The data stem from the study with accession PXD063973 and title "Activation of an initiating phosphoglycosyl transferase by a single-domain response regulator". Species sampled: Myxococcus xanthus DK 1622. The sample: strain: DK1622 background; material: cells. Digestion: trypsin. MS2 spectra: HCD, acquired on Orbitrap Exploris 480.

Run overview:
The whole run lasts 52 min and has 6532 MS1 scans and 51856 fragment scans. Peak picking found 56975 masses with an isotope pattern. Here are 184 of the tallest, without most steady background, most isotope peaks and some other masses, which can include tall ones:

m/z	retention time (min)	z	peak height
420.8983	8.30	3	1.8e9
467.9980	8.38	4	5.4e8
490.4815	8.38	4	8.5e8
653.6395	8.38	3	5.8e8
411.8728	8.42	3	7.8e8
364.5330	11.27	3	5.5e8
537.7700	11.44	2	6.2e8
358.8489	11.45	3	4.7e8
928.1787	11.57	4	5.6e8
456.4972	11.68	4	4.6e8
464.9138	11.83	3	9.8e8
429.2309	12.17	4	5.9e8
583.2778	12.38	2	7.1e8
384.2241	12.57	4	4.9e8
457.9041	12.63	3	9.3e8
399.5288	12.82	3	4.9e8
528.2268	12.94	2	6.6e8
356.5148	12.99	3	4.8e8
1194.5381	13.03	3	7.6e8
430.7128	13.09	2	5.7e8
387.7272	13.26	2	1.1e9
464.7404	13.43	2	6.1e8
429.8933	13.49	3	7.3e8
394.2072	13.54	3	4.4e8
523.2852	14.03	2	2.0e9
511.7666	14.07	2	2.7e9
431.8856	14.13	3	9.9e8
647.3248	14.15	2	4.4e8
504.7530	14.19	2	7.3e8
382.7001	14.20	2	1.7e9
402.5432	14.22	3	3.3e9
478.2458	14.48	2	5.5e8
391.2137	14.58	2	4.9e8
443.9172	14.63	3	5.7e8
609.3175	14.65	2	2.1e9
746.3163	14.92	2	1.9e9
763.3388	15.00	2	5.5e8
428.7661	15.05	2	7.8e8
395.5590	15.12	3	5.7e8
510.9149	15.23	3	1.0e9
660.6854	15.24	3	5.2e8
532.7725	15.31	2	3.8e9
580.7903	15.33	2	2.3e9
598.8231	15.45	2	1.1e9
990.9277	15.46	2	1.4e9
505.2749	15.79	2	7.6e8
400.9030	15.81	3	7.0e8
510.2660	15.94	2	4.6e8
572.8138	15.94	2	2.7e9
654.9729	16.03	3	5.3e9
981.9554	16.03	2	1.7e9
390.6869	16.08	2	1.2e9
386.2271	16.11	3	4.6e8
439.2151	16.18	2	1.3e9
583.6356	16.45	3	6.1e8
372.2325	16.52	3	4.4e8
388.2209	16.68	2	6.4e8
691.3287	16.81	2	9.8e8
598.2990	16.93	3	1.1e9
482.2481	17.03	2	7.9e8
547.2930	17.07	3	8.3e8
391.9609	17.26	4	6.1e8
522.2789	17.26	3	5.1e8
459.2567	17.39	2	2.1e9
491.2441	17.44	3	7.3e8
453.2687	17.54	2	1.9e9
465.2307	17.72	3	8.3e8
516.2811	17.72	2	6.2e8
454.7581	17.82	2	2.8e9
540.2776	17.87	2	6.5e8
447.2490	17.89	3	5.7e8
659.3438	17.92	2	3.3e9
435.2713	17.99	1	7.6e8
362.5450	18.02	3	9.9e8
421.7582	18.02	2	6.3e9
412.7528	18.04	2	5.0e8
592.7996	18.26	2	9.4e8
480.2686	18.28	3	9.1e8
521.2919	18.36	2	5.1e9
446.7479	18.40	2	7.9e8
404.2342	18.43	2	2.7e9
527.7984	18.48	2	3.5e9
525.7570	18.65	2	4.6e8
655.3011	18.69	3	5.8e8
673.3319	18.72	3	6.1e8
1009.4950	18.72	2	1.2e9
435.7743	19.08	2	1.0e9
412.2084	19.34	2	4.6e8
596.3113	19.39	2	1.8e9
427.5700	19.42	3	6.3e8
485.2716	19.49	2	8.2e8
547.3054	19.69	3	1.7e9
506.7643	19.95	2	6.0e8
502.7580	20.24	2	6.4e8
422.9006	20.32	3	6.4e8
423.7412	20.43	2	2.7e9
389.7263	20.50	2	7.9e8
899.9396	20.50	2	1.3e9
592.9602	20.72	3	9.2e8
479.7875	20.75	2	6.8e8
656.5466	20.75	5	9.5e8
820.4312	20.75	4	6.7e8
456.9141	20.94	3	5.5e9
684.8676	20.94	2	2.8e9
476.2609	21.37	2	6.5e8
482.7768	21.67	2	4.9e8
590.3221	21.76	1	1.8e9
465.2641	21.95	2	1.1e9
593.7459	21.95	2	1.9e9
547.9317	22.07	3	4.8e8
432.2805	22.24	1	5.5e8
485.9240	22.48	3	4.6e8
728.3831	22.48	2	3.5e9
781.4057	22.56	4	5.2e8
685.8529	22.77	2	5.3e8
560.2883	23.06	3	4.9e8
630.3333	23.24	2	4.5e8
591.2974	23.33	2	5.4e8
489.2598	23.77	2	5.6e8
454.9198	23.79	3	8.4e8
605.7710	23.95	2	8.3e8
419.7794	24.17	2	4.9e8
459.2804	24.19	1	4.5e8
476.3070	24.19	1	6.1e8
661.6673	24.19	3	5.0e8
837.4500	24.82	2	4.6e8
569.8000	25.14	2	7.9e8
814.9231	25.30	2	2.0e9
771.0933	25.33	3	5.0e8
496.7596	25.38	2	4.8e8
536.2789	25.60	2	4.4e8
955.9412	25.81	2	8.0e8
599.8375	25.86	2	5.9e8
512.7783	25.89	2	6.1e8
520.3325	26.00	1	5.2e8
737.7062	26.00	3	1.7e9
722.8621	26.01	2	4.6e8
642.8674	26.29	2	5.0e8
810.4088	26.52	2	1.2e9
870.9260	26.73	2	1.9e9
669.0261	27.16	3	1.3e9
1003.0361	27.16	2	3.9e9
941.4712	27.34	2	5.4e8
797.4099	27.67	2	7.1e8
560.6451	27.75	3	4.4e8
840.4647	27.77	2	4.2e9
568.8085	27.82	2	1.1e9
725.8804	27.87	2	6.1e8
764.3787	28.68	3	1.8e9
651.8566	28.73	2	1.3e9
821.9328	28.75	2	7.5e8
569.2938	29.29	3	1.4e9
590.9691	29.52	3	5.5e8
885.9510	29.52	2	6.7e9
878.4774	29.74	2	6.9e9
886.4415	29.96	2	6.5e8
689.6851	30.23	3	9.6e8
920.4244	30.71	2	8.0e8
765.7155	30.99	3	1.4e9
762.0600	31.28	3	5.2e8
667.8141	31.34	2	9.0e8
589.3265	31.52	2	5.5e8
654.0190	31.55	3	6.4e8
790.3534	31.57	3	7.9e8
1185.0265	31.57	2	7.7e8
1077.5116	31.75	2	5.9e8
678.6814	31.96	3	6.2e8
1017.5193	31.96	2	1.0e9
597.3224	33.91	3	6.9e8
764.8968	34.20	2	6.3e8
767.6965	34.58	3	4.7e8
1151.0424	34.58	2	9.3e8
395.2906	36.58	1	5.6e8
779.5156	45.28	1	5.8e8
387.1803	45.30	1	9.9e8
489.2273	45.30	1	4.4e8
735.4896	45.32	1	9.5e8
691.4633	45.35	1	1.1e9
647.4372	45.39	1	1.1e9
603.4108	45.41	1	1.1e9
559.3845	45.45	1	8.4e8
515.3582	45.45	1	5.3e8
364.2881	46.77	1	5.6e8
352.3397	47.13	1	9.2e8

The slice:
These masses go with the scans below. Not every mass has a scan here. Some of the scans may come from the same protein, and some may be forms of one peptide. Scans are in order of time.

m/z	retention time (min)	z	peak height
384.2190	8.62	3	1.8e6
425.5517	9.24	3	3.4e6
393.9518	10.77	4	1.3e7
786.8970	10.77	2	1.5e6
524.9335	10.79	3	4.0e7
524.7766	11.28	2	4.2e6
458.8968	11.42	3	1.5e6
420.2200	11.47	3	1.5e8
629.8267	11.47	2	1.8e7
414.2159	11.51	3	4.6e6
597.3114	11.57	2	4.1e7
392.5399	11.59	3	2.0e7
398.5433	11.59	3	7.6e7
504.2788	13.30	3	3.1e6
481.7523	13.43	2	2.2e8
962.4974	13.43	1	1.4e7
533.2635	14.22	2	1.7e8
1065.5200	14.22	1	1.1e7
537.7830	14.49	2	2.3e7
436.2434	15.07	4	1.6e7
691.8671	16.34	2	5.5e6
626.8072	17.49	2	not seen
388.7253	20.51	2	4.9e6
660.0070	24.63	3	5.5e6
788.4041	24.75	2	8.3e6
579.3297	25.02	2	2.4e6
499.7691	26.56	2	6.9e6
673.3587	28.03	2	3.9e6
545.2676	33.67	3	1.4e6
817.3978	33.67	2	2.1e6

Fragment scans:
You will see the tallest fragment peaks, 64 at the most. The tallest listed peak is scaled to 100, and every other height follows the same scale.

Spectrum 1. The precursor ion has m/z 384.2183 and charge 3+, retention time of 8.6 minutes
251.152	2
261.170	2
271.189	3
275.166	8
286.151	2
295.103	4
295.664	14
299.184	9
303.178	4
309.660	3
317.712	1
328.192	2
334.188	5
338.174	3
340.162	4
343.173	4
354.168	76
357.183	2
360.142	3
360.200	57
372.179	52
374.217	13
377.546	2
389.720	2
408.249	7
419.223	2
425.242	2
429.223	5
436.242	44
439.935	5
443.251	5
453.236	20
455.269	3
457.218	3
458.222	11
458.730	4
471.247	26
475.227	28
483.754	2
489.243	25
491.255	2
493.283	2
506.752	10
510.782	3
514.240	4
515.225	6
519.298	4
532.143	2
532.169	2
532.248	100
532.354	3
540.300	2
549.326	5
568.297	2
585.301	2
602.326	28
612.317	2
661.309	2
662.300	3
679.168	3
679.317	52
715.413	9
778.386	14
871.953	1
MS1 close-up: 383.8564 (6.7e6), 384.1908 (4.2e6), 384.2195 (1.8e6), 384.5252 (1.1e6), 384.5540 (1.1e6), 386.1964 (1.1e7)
Fragment ions: 374.22 y_3; 489.24 y_4; 602.33 y_5; 715.41 y_6; 299.18 b_3; 436.24 b_4; 549.33 b_5; 275.17 b_5^2+; 585.30 y_5-17; 271.19 a_3; 408.25 a_4
Candidate: RAAHLLDQAR (highly likely, 95%)
Protein: ABC transporter, ATP-binding protein (MXAN_3986, Q1D5A7)
Apparently also in the isolation window: HPHVFGDGQR, 3+, precursor 383.86. Ions: 303.18 y_2; 360.20 y_3; 372.18 b_3; 471.25 b_4; 475.23 y_4; 532.25 y_5; 679.32 y_6; 778.39 y_7

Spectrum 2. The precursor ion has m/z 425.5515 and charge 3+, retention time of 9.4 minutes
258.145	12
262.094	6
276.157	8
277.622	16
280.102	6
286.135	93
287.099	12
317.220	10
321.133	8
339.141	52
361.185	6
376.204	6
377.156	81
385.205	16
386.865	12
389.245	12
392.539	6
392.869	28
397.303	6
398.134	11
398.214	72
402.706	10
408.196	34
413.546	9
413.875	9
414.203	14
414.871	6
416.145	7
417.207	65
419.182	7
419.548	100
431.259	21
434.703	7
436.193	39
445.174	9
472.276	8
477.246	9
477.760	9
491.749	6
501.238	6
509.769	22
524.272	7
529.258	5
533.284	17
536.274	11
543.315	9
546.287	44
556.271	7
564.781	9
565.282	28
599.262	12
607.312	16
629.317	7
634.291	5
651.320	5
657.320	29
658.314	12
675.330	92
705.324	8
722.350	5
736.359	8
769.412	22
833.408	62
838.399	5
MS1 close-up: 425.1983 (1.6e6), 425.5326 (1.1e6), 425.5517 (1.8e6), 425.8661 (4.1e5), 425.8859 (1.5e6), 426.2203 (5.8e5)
Fragment ions: 276.16 y_2; 389.25 y_3; 536.27 y_4; 607.31 y_5; 736.36 y_6; 833.41 y_7; 417.21 y_7^2+; 509.77 y_9^2+; 564.78 b_10^2+; 258.15 y_2-18; 472.28 y_4-64; 543.32 y_5-64; 769.41 y_7-64; 408.20 y_7-18^2+; 565.28 y_10-17^2+; 651.32 b_6-17; 722.35 b_7-17; 361.19 b_7-18^2+; 434.70 b_8-18^2+; 491.75 b_9-17^2+; 556.27 b_10-17^2+; 419.55 p-18^3+
Candidate: QQGKPEAM(+15.99)LEK (almost certain, 99%)
Protein: Elongation factor Ts (tsf, Q1D1I0)

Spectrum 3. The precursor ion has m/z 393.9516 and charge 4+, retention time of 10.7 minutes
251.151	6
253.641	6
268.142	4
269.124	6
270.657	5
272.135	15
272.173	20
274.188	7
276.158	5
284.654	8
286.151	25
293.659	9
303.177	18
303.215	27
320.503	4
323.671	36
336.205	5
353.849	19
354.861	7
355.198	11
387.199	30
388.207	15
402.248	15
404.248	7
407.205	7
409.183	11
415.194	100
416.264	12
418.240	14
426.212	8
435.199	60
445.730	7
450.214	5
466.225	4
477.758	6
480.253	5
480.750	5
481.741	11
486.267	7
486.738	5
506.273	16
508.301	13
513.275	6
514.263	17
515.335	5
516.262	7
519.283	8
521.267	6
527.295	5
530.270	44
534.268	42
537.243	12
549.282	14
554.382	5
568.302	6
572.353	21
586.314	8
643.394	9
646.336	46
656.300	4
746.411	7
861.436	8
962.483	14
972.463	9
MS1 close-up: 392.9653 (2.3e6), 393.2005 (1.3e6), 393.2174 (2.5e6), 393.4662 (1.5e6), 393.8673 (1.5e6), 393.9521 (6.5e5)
Fragment ions: 276.16 y_2; 404.25 y_3; 519.28 y_4; 746.41 y_6; 861.44 y_7; 962.48 y_8; 481.74 y_8^2+; 530.27 y_9^2+; 353.85 y_9^3+; 286.15 b_2; 415.19 b_3; 514.26 b_4; 521.27 y_9-18^2+; 268.14 b_2-18; 269.12 b_2-17; 387.20 a_3; 486.27 a_4
Candidate: REEVPTDNLDKEK (almost certain, 99%)
Protein: Elongation factor Ts (tsf, Q1D1I0)
Apparently also in the isolation window: RDYVPMDKR, 3+, precursor 393.87. Ions: 272.14 b_2; 303.22 y_2; 418.24 y_3; 435.20 b_3; 534.27 b_4; 549.28 y_4; 646.34 y_5

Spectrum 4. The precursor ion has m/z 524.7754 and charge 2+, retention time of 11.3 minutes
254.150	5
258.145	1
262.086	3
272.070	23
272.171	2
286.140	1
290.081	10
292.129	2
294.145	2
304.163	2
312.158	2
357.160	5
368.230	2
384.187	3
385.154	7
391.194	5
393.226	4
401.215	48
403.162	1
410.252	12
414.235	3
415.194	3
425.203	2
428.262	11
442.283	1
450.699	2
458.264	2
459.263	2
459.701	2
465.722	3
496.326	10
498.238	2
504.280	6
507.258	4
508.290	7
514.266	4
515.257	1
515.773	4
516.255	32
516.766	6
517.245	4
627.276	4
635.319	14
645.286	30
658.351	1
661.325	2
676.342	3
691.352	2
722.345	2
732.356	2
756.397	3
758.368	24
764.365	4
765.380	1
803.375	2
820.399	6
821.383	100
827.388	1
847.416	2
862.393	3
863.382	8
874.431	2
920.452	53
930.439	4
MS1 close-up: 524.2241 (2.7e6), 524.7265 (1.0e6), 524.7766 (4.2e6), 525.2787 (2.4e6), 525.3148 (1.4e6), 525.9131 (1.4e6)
Fragment ions: 304.16 y_2; 391.19 y_3; 504.28 y_4; 635.32 y_5; 764.37 y_6; 821.38 y_7; 920.45 y_8; 414.24 b_4; 658.35 b_6; 874.43 b_8; 803.38 y_7-18; 515.77 p-18^2+; 286.14 int VGE
Candidate: KVGEMISER (almost certain, 99%)
Protein: Elongation factor Ts (tsf, Q1D1I0)

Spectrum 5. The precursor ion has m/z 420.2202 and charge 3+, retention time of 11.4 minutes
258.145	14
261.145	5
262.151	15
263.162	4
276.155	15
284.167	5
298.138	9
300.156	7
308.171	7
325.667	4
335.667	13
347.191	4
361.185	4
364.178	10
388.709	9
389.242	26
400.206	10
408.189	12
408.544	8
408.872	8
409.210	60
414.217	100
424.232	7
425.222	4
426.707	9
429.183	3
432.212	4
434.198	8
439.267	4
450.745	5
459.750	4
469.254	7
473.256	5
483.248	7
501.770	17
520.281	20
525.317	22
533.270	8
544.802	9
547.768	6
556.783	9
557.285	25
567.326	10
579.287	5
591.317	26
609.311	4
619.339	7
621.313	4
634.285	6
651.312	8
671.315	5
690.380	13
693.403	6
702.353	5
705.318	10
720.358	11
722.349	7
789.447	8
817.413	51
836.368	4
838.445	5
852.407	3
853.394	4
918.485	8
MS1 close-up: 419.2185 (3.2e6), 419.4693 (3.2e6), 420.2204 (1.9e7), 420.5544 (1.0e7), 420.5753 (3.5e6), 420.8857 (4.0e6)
Compared with scan 2, the neutral mass is about 15.99 Da lighter. Recurring here: that scan's y_2 and y_3. Moved by the same mass, divided by the ion's charge: scan 2's y_4 to 520.28, y_5 to 591.32, y_6 to 720.36, y_7 to 817.41, y_7^2+ to 409.21.
Fragment ions: 276.16 y_2; 389.24 y_3; 520.28 y_4; 591.32 y_5; 720.36 y_6; 817.41 y_7; 409.21 y_7^2+; 473.26 y_8^2+; 501.77 y_9^2+; 258.15 y_2-18; 702.35 y_6-18; 400.21 y_7-18^2+; 557.29 y_10-17^2+; 424.23 b_4-18; 261.15 b_5-18^2+; 651.31 b_6-17; 325.67 b_6-18^2+; 722.35 b_7-17; 361.19 b_7-18^2+; 852.41 b_8-18; 853.39 b_8-17; 426.71 b_8-18^2+; 483.25 b_9-18^2+; 547.77 b_10-18^2+; 414.22 p-18^3+; 298.14 int PEA; 429.18 int PEAM
Candidate: QQGKPEAMLEK (almost certain, 99%)
Protein: Elongation factor Ts (tsf, Q1D1I0)
Apparently also in the isolation window: AVAVEVAGGKTEK, 3+, precursor 420.24. Ions: 619.34 y_6; 690.38 y_7; 789.45 y_8; 918.49 y_9

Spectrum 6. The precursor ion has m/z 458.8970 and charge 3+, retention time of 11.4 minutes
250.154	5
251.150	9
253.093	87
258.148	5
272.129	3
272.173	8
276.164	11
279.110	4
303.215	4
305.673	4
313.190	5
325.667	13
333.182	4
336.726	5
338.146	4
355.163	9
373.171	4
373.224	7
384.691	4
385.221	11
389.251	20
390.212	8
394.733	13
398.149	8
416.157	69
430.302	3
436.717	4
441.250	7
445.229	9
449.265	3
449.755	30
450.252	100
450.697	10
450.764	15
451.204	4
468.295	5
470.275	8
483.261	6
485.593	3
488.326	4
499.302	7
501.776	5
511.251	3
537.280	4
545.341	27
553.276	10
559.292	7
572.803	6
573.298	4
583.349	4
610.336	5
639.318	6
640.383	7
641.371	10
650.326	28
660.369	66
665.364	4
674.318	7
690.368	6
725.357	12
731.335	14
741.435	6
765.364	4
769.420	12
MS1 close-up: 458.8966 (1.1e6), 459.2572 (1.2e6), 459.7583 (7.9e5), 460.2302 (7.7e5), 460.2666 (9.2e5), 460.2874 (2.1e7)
Fragment ions: 276.16 y_2; 390.21 y_3; 553.28 y_4; 650.33 y_5; 325.67 y_5^2+; 765.36 y_6; 385.22 b_3; 610.34 b_5; 305.67 b_5^2+; 725.36 b_6
Candidate: LRDPQDPYNTR (highly likely, 90%)
Protein: Endolytic murein transglycosylase (agmT, Q1CXZ8)
Apparently also in the isolation window: WGDGEPTR, 2+, precursor 459.21. Ions: 373.22 y_3; 416.16 b_4; 674.32 y_6; 731.34 y_7

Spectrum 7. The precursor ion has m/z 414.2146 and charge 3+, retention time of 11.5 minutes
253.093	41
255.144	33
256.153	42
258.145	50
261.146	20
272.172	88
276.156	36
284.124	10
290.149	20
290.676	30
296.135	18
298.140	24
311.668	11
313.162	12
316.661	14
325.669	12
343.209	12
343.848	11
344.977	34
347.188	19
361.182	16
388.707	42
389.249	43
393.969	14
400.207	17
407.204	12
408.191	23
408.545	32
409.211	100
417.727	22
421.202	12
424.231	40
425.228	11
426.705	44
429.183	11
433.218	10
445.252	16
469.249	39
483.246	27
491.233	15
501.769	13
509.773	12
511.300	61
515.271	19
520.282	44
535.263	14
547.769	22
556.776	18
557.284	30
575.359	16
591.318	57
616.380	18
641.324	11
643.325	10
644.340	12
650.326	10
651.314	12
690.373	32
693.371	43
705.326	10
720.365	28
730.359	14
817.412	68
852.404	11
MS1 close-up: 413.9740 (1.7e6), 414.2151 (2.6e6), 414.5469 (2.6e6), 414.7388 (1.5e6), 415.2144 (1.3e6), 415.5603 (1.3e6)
Fragment ions: none
Candidate: no confident match

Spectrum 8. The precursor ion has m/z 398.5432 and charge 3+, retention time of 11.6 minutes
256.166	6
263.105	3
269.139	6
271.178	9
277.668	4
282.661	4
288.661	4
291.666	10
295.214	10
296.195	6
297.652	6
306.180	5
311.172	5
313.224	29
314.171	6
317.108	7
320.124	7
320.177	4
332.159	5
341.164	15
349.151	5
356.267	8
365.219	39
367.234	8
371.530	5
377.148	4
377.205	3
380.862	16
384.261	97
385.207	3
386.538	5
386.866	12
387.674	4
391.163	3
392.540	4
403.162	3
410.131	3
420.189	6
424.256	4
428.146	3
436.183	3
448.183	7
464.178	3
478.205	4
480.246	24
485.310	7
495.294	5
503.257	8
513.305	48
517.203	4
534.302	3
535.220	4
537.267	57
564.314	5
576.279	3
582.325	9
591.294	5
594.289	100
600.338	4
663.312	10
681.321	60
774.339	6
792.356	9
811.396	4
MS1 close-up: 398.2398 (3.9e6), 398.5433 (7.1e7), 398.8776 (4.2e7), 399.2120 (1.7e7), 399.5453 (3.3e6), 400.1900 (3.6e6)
Fragment ions: 365.22 y_3; 480.25 y_4; 537.27 y_5; 269.14 y_5^2+; 594.29 y_6; 681.32 y_7; 341.16 y_7^2+; 313.22 b_3; 384.26 b_4; 513.31 b_5; 600.34 b_6; 576.28 y_6-18; 663.31 y_7-18; 332.16 y_7-18^2+; 792.36 y_8-18; 295.21 b_3-18; 296.20 b_3-17; 367.23 b_4-17; 495.29 b_5-18; 582.33 b_6-18; 291.67 b_6-18^2+; 320.18 b_7-18^2+; 811.40 b_9-18; 356.27 a_4; 485.31 a_5; 392.54 p-18^3+; 256.17 int ALA; 263.11 int DF; 314.17 int LAE; 317.11 int SGGD; 320.12 int GDF; 377.15 int GGDF; 385.21 int ALAE; 391.16 int GDFA
Candidate: KALAESGGDFAK (almost certain, 99%)
Protein: Elongation factor Ts (tsf, Q1D1I0)

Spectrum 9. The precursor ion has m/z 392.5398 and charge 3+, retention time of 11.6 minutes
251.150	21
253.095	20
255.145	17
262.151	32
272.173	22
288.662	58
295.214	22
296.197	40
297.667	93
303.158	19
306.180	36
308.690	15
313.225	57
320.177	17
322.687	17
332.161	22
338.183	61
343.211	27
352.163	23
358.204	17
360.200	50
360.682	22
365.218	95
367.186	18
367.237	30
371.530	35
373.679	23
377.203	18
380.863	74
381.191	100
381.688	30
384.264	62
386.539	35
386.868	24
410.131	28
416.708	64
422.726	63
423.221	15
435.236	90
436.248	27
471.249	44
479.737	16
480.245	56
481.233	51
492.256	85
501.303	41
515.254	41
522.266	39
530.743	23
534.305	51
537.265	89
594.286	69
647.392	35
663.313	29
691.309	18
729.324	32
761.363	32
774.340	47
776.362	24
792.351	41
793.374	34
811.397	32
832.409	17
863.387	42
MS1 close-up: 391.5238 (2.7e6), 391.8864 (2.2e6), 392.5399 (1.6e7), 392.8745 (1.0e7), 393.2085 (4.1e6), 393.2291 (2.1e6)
Against scan 8, the neutral mass is about 18.01 Da lighter. Recurring here: that scan's b_3, b_4, y_3, y_4, y_5 and y_6. Moved by the same mass, divided by the ion's charge: that scan's y_7 to 663.31, y_7^2+ to 332.16.
Fragment ions: 365.22 y_3; 480.25 y_4; 537.27 y_5; 594.29 y_6; 663.31 y_7; 332.16 y_7^2+; 792.35 y_8; 863.39 y_9; 313.23 b_3; 384.26 b_4; 320.18 b_7^2+; 811.40 b_9; 479.74 b_10^2+; 515.25 b_11^2+; 774.34 y_8-18; 295.21 b_3-18; 296.20 b_3-17; 367.24 b_4-17; 793.37 b_9-18; 386.54 p-18^3+; 386.87 p-17^3+
Candidate: KALAES(-18.01)GGDFAK (more likely than not, 80%) / KALAE(-18.01)SGGDFAK (less likely, 10%)
Protein: Elongation factor Ts (tsf, Q1D1I0)

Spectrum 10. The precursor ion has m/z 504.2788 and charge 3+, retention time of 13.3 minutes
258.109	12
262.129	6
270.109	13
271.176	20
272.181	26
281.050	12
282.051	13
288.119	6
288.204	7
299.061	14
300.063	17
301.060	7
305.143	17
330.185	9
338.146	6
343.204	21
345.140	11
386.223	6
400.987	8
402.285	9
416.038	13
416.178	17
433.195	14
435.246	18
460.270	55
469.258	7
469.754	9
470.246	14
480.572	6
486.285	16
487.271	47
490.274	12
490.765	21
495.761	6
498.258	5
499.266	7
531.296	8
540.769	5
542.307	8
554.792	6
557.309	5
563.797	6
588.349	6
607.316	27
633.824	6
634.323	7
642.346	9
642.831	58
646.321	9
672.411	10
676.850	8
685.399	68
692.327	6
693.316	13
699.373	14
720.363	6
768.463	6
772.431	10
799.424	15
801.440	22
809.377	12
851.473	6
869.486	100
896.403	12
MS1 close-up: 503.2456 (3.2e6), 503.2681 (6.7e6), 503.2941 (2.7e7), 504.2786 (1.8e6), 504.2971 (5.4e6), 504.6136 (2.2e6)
Fragment ions: 402.29 y_3; 588.35 y_5; 685.40 y_6; 343.20 y_6^2+; 772.43 y_7; 869.49 y_8; 435.25 y_8^2+; 563.80 y_10^2+; 607.32 y_11^2+; 642.83 y_12^2+; 699.37 y_13^2+; 642.35 b_6; 851.47 y_8-18; 490.27 y_9-18^2+; 490.77 y_9-17^2+; 554.79 y_10-18^2+; 633.82 y_12-18^2+; 634.32 y_12-17^2+; 258.11 int EQ; 270.11 int ASE-18; 288.12 int ASE; 345.14 int SEQ; 416.18 int ASEQ
Candidate: LLASEQPSPGEVRK (almost certain, 99%)
Protein: ABC transporter, ATP-binding protein (MXAN_3986, Q1D5A7)

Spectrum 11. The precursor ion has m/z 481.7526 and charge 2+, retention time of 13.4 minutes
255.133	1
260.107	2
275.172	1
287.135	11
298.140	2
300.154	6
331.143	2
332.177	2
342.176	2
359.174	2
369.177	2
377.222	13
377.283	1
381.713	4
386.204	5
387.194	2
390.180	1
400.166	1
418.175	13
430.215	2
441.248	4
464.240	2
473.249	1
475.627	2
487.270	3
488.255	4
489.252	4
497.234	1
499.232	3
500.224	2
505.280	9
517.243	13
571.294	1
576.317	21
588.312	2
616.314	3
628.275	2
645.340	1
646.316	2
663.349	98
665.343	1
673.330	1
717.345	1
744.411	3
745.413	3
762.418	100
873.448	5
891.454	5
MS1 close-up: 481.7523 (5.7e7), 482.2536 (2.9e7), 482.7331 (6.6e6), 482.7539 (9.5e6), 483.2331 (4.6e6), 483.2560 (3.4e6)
Fragment ions: 377.22 y_3; 505.28 y_4; 576.32 y_5; 663.35 y_6; 332.18 y_6^2+; 762.42 y_7; 381.71 y_7^2+; 891.45 y_8; 300.15 b_3; 487.27 y_4-18; 488.26 y_4-17; 645.34 y_6-18; 744.41 y_7-18; 873.45 y_8-18; 369.18 b_4-18; 260.11 int QM; 287.14 int SAQ; 331.14 int AQM; 359.17 int QMV; 386.20 int VSAQ; 418.18 int SAQM; 430.22 int AQMV
Candidate: AEVSAQMVK (almost certain, 99%)
Protein: Elongation factor Ts (tsf, Q1D1I0)

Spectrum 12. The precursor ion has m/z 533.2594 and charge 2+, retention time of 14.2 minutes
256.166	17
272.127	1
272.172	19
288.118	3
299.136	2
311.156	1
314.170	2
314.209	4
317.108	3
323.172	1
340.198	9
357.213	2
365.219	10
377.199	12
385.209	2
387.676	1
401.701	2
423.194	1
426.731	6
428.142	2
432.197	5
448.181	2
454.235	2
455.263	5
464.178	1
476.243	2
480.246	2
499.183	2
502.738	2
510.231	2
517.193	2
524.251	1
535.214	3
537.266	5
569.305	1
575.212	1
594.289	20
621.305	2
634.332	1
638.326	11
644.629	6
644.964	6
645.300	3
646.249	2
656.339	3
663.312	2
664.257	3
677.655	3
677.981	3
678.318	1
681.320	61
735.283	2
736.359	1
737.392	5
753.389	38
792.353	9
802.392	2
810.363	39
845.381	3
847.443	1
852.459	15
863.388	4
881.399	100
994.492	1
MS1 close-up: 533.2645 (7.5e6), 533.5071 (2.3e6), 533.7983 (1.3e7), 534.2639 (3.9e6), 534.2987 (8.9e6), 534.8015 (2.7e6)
Against scan 8, the neutral mass is about 128.10 Da lighter. Shared peaks include that scan's y_3, y_4, y_5, y_6 and y_7. Shifted by that mass: that scan's b_5 to 385.21 (b_4 here).
Fragment ions: 365.22 y_3; 480.25 y_4; 537.27 y_5; 594.29 y_6; 681.32 y_7; 810.36 y_8; 881.40 y_9; 994.49 y_10; 256.17 b_3; 385.21 b_4; 663.31 y_7-18; 792.35 y_8-18; 863.39 y_9-18; 432.20 y_9-18^2+; 454.24 b_5-18; 357.21 a_4; 288.12 int AES; 314.17 int LAE; 317.11 int SGGD
Candidate: ALAESGGDFAK (highly likely, 90%)
Protein: Elongation factor Ts (tsf, Q1D1I0)

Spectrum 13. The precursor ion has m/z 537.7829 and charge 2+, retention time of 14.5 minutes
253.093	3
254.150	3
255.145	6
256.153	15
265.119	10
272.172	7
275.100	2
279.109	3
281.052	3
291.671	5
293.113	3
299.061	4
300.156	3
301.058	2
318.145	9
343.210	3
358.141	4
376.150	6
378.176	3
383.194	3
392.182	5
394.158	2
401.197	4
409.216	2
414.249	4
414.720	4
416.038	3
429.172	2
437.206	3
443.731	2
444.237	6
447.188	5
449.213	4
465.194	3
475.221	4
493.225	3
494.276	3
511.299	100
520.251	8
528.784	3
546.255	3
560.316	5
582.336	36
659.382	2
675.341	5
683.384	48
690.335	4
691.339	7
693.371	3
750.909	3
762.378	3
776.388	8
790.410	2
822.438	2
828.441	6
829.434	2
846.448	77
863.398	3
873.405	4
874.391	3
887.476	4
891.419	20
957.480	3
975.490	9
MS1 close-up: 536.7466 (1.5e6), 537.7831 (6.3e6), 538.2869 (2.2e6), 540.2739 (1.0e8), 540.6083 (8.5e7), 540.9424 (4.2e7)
Fragment ions: 846.45 y_8; 975.49 y_9; 828.44 y_8-18; 829.43 y_8-17; 414.72 y_8-18^2+; 957.48 y_9-18; 528.78 p-18^2+
Candidate: VEGAEPVAFR (about even, 60%) / anything else (about even, 40%)
Protein: Uncharacterized protein (MXAN_3025, Q1D7Y9), if the peptide is right

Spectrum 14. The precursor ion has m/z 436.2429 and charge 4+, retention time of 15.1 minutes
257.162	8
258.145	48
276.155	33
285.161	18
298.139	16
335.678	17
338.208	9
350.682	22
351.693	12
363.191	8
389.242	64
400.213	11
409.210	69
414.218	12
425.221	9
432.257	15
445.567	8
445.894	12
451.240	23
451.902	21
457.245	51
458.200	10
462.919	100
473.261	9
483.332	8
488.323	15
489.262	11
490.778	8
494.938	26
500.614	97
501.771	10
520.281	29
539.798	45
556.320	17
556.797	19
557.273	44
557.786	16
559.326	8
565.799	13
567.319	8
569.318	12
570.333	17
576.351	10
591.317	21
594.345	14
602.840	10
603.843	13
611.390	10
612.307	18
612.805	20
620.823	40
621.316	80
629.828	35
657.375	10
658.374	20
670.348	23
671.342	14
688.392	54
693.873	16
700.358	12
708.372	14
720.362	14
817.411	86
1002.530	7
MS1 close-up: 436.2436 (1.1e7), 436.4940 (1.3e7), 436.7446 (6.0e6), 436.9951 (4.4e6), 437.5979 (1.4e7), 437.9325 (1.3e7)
Fragment ions: 276.16 y_2; 389.24 y_3; 520.28 y_4; 591.32 y_5; 720.36 y_6; 817.41 y_7; 409.21 y_7^2+; 473.26 y_8^2+; 1002.53 y_9; 501.77 y_9^2+; 565.80 y_10^2+; 629.83 y_11^2+; 693.87 y_12^2+; 462.92 y_12^3+; 500.61 y_13^3+; 258.15 y_2-18; 556.80 y_10-18^2+; 620.82 y_11-18^2+; 621.32 y_11-17^2+; 338.21 b_3-18; 567.32 b_10-18^2+; 602.84 b_11-18^2+; 257.16 int KQ; 298.14 int PEA; 483.33 int ILKQ
Candidate: EILKQQGKPEAMLEK (about even, 50%) / ELLKQQGKPEAMLEK (about even, 50%)
Protein: Elongation factor Ts (tsf, Q1D1I0)

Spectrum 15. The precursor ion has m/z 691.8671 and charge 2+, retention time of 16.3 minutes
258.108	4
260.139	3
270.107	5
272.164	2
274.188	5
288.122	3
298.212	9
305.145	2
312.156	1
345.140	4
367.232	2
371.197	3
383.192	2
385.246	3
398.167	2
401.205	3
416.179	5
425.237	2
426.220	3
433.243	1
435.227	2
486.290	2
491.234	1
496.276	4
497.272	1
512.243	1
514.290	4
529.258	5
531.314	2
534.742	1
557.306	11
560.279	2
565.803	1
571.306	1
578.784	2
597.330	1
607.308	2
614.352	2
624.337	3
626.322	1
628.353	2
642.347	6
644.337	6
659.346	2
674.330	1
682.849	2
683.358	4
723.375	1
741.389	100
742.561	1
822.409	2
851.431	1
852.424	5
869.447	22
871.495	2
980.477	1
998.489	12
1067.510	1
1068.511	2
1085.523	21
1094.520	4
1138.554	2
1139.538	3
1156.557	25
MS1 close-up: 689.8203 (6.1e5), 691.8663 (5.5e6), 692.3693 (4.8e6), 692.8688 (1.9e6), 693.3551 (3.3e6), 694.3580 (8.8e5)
Against scan 10, this peptide measures about 128.09 Da lighter. Shared peaks include that scan's b_6. Moved by the same mass, divided by the ion's charge: scan 10's y_3 to 274.19 (y_2 here), y_6 to 557.31 (y_5 here), y_7 to 644.34 (y_6 here), y_8 to 741.39 (y_7 here), y_8^2+ to 371.20 (y_7^2+ here).
Fragment ions: 274.19 y_2; 557.31 y_5; 644.34 y_6; 741.39 y_7; 371.20 y_7^2+; 869.45 y_8; 435.23 y_8^2+; 998.49 y_9; 1085.52 y_10; 1156.56 y_11; 578.78 y_11^2+; 298.21 b_3; 385.25 b_4; 514.29 b_5; 642.35 b_6; 626.32 y_6-18; 723.38 y_7-18; 851.43 y_8-18; 852.42 y_8-17; 426.22 y_8-18^2+; 980.48 y_9-18; 491.23 y_9-17^2+; 1067.51 y_10-18; 1138.55 y_11-18; 1139.54 y_11-17; 367.23 b_4-18; 496.28 b_5-18; 624.34 b_6-18; 486.29 a_5; 614.35 a_6; 683.36 p-17^2+; 258.11 int EQ; 345.14 int SEQ; 383.19 int PGEV; 401.21 int LASE; 416.18 int ASEQ
Candidate: LLASEQPSPGEVR (almost certain, 99%)
Protein: ABC transporter, ATP-binding protein (MXAN_3986, Q1D5A7)

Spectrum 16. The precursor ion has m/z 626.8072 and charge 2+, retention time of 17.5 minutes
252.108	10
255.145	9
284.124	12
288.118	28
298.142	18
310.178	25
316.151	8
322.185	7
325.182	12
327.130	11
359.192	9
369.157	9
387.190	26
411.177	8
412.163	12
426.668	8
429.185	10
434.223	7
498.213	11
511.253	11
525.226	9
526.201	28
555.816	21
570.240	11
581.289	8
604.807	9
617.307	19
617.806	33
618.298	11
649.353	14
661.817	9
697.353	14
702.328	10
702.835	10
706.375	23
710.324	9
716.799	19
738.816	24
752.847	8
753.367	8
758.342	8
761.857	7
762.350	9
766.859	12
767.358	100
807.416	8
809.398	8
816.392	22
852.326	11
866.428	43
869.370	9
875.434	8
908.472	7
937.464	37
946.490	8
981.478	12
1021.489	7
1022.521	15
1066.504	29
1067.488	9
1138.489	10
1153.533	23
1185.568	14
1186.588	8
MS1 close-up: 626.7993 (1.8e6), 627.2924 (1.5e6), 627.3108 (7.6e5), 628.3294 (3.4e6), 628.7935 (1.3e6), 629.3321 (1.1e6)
Fragment ions: 434.22 y_4; 581.29 y_5; 710.32 y_6; 767.36 y_7; 866.43 y_8; 937.46 y_9; 1066.50 y_10; 1153.53 y_11; 316.15 b_3; 387.19 b_4; 298.14 b_3-18; 359.19 a_4; 617.81 p-18^2+; 618.30 p-17^2+; 288.12 int SEA
Candidate: VSEAVGEFTADK (almost certain, 99%)
Protein: ABC transporter, ATP-binding protein (MXAN_3986, Q1D5A7)

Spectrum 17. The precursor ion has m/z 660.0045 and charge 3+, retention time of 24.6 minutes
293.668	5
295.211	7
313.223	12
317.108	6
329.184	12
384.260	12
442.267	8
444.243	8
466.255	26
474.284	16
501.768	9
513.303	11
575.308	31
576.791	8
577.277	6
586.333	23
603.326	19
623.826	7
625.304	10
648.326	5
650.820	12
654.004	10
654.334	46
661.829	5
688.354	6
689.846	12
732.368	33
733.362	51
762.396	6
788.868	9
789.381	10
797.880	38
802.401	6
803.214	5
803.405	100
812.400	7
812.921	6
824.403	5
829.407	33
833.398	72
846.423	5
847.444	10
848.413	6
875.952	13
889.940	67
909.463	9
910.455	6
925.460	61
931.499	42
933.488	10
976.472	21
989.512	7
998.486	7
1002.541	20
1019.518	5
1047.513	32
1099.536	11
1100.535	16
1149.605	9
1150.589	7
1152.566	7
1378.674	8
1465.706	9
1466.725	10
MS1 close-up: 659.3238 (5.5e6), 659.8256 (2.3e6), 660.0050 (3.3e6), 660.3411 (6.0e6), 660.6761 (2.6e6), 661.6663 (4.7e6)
Relative to scan 8, the neutral mass is about 784.38 Da heavier. Recurring here: scan 8's b_3, b_4 and b_5. Shifted by that mass, divided by the ion's charge: scan 8's y_3 to 1149.61 (y_9 here), y_6 to 1378.67 (y_12 here), y_7 to 1465.71 (y_13 here), y_7^2+ to 733.36 (y_13^2+ here).
Fragment ions: 474.28 y_3; 603.33 y_4; 732.37 y_5; 803.41 y_6; 931.50 y_7; 466.26 y_7^2+; 1002.54 y_8; 501.77 y_8^2+; 1149.61 y_9; 575.31 y_9^2+; 1378.67 y_12; 689.85 y_12^2+; 1465.71 y_13; 733.36 y_13^2+; 797.88 y_14^2+; 833.40 y_15^2+; 889.94 y_16^2+; 925.46 y_17^2+; 313.22 b_3; 384.26 b_4; 513.30 b_5; 329.18 b_7^2+; 829.41 b_9; 976.47 b_10; 1047.51 b_11; 623.83 b_13^2+; 688.35 b_14^2+; 788.87 y_14-18^2+; 295.21 b_3-18; 1019.52 a_11; 654.00 p-18^3+; 654.33 p-17^3+; 989.51 p^2+; 317.11 int SGGD
Candidate: KALAESGGDFAKAEEWLR (almost certain, 99%)
Protein: Elongation factor Ts (tsf, Q1D1I0)

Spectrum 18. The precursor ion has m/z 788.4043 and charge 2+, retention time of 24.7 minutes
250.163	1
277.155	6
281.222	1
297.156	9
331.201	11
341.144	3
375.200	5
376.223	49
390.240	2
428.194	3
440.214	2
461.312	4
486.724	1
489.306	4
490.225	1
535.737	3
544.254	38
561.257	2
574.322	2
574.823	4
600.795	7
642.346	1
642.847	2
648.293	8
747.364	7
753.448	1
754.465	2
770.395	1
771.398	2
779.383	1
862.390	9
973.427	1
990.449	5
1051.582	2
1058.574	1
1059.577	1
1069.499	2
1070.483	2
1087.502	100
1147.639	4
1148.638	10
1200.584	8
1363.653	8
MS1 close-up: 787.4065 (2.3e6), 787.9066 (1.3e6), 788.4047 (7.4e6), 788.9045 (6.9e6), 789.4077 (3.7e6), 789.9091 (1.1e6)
Fragment ions: 375.20 y_3; 490.23 y_4; 561.26 y_5; 648.29 y_6; 747.36 y_7; 862.39 y_8; 990.45 y_9; 1087.50 y_10; 544.25 y_10^2+; 1200.58 y_11; 600.80 y_11^2+; 1363.65 y_12; 376.22 b_3; 489.31 b_4; 973.43 y_9-17; 486.72 y_9-18^2+; 1069.50 y_10-18; 1070.48 y_10-17; 535.74 y_10-17^2+; 461.31 a_4; 277.16 int LY; 341.14 int PQD; 390.24 int LYL; 440.21 int PQDV
Candidate: VLYLPQDVSADEAR (almost certain, 99%)
Protein: ABC transporter, ATP-binding protein (MXAN_3986, Q1D5A7)

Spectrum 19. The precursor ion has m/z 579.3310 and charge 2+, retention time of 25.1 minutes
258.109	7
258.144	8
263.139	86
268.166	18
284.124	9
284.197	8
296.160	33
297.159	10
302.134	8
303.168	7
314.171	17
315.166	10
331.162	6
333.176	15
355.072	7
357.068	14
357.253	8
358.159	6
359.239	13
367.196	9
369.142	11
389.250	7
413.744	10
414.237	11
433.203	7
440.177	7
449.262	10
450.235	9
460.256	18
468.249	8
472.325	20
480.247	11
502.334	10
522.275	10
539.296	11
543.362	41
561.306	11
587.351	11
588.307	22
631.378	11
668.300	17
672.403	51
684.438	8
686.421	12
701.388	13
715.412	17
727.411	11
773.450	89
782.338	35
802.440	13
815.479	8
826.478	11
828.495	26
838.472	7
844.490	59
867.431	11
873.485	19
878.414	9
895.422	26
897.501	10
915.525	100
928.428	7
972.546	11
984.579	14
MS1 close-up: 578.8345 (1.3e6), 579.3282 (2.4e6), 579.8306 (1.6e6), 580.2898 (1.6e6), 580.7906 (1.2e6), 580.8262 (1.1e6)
Fragment ions: 359.24 y_3; 472.33 y_4; 543.36 y_5; 672.40 y_6; 773.45 y_7; 844.49 y_8; 915.53 y_9; 314.17 b_3; 826.48 y_8-18; 413.74 y_8-18^2+; 414.24 y_8-17^2+; 449.26 y_9-18^2+; 296.16 b_3-18; 367.20 b_4-18; 468.25 b_5-18; 284.12 int ATE-18; 302.13 int ATE
Candidate: ELAATEALLAR (almost certain, 99%)
Protein: Uncharacterized protein (MXAN_3025, Q1D7Y9)

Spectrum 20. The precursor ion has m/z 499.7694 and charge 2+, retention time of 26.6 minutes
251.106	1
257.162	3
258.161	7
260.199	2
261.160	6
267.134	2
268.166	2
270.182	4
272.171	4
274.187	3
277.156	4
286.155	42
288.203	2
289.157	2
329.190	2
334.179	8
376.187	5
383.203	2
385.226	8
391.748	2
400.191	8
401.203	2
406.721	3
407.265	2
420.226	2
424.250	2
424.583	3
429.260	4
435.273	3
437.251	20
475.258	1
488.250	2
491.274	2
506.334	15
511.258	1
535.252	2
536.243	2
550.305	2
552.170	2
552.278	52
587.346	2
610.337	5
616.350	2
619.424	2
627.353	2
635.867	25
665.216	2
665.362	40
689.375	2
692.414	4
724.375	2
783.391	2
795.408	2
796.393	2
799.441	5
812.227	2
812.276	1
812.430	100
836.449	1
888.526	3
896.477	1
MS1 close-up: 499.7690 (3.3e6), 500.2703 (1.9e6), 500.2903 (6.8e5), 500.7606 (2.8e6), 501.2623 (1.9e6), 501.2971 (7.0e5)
Fragment ions: 274.19 y_2; 437.25 y_3; 552.28 y_4; 665.36 y_5; 812.43 y_6; 406.72 y_6^2+; 334.18 b_3; 257.16 y_2-17; 420.23 y_3-17; 535.25 y_4-17; 795.41 y_6-17; 261.16 int FL; 376.19 int FLD; 475.26 int VFLD
Candidate: SVFLDYVR (almost certain, 99%)
Protein: ABC transporter, ATP-binding protein (MXAN_3986, Q1D5A7)

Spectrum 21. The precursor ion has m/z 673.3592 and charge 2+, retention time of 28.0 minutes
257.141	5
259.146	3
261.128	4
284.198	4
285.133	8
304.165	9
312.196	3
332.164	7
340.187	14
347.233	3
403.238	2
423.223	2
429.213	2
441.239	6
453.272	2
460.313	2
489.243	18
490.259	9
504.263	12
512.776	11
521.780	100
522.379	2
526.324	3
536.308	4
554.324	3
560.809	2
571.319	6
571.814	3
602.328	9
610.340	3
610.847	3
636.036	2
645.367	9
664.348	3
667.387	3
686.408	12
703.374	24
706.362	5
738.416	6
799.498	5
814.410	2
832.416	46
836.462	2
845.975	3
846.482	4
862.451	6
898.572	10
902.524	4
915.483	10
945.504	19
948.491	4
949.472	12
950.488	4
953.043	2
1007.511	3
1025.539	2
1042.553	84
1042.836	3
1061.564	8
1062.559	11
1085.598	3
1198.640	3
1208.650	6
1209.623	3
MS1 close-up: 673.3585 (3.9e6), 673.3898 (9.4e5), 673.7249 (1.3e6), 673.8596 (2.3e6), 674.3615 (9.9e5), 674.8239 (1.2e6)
Fragment ions: 489.24 y_4; 602.33 y_5; 703.37 y_6; 832.42 y_7; 945.50 y_8; 521.78 y_9^2+; 571.32 y_10^2+; 1198.64 y_11; 304.17 b_3; 1042.55 b_10; 814.41 y_7-18; 512.78 y_9-18^2+; 1025.54 b_10-17; 664.35 p-18^2+; 340.19 int PLE
Candidate: FGVPLETLGQER (almost certain, 99%)
Protein: Uncharacterized protein (MXAN_3025, Q1D7Y9)

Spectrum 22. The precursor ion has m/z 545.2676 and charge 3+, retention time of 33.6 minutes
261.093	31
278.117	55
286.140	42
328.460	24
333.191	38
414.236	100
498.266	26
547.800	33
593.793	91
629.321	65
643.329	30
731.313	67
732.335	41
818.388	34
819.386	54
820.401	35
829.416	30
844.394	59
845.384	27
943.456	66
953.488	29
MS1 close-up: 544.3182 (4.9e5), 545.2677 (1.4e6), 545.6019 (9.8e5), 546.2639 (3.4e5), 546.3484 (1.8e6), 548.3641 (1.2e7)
Fragment ions: 278.12 y_2; 731.31 b_6; 844.39 b_7; 943.46 b_8; 593.79 b_10^2+; 643.33 b_11^2+; 261.09 y_2-17; 286.14 int DVA; 414.24 int KDVA
Candidate: NPDFQELVKDVAMQ (highly likely, 90%)
Protein: Elongation factor Ts (tsf, Q1D1I0)

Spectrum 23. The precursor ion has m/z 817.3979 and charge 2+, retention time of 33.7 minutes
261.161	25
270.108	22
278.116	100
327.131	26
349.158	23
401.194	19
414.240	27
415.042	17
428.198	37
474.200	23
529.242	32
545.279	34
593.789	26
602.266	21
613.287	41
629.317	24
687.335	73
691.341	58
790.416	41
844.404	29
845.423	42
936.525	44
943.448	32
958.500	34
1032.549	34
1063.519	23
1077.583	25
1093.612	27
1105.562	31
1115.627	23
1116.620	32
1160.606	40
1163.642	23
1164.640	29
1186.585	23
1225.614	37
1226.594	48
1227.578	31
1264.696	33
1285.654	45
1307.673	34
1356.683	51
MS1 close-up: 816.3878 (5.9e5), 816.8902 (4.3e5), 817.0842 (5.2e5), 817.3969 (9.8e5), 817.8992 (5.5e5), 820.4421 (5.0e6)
Same neutral mass as scan 22, in a different charge state and at about the same time. Shared peaks include that scan's b_8, b_10^2+ and y_2.
Fragment ions: 278.12 y_2; 349.16 y_3; 691.34 y_6; 790.42 y_7; 1032.55 y_9; 1160.61 y_10; 1307.67 y_11; 327.13 b_3; 474.20 b_4; 602.27 b_5; 943.45 b_8; 1186.59 b_10; 593.79 b_10^2+; 1285.65 b_11; 1356.68 b_12; 414.24 int KDVA
Candidate: NPDFQELVKDVAMQ (almost certain, 99%)
Protein: Elongation factor Ts (tsf, Q1D1I0)

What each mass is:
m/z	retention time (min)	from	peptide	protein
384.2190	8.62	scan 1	RAAHLLDQAR	ABC transporter, ATP-binding protein (Q1D5A7)
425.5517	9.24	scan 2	QQGKPEAM(+15.99)LEK	tsf
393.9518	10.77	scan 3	REEVPTDNLDKEK	tsf
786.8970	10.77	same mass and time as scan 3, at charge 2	REEVPTDNLDKEK	tsf
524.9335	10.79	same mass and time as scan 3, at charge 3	REEVPTDNLDKEK	tsf
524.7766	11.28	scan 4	KVGEMISER	tsf
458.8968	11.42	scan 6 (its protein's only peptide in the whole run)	LRDPQDPYNTR	agmT (rests on one peptide)
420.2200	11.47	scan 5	QQGKPEAMLEK	tsf
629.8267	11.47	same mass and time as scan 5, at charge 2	QQGKPEAMLEK	tsf
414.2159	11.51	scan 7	no label	-
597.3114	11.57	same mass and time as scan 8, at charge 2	KALAESGGDFAK	tsf
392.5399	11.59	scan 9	KALAES(-18.01)GGDFAK (site uncertain)	tsf
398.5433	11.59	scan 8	KALAESGGDFAK	tsf
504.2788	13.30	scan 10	LLASEQPSPGEVRK	ABC transporter, ATP-binding protein (Q1D5A7)
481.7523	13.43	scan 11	AEVSAQMVK	tsf
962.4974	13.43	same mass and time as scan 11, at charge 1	AEVSAQMVK	tsf
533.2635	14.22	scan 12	ALAESGGDFAK	tsf
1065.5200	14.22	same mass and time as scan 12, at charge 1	ALAESGGDFAK	tsf
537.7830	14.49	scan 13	VEGAEPVAFR (uncertain)	Uncharacterized protein (Q1D7Y9), if the peptide is right
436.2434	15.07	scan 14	EILKQQGKPEAMLEK (I or L uncertain)	tsf
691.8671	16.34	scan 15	LLASEQPSPGEVR	ABC transporter, ATP-binding protein (Q1D5A7)
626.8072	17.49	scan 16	VSEAVGEFTADK	ABC transporter, ATP-binding protein (Q1D5A7)
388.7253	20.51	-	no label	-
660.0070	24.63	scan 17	KALAESGGDFAKAEEWLR	tsf
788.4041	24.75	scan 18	VLYLPQDVSADEAR	ABC transporter, ATP-binding protein (Q1D5A7)
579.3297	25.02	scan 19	ELAATEALLAR	Uncharacterized protein (Q1D7Y9)
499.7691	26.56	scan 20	SVFLDYVR	ABC transporter, ATP-binding protein (Q1D5A7)
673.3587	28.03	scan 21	FGVPLETLGQER	Uncharacterized protein (Q1D7Y9)
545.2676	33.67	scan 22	NPDFQELVKDVAMQ	tsf
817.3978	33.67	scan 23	NPDFQELVKDVAMQ	tsf

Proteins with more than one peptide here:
- Scans 1, 10, 15, 16, 18 and 20: 6 peptides of ABC transporter, ATP-binding protein (MXAN_3986, Q1D5A7). These scans cover residues 222-231, 285-296, 301-308, 371-384 and 415-428 of its 500 residues.
- Scans 2, 3, 4, 5, 8, 9, 11, 12, 14, 17, 22 and 23: 9 peptides of Elongation factor Ts (tsf, Q1D1I0). These scans cover residues 2-10, 25-42, 87-100, 111-123, 128-142 and 169-177 of its 217 residues.
- Scans 19 and 21: 2 peptides of Uncharacterized protein (MXAN_3025, Q1D7Y9). These scans cover residues 417-427 and 453-464 of its 571 residues. Scan 13 may belong here too.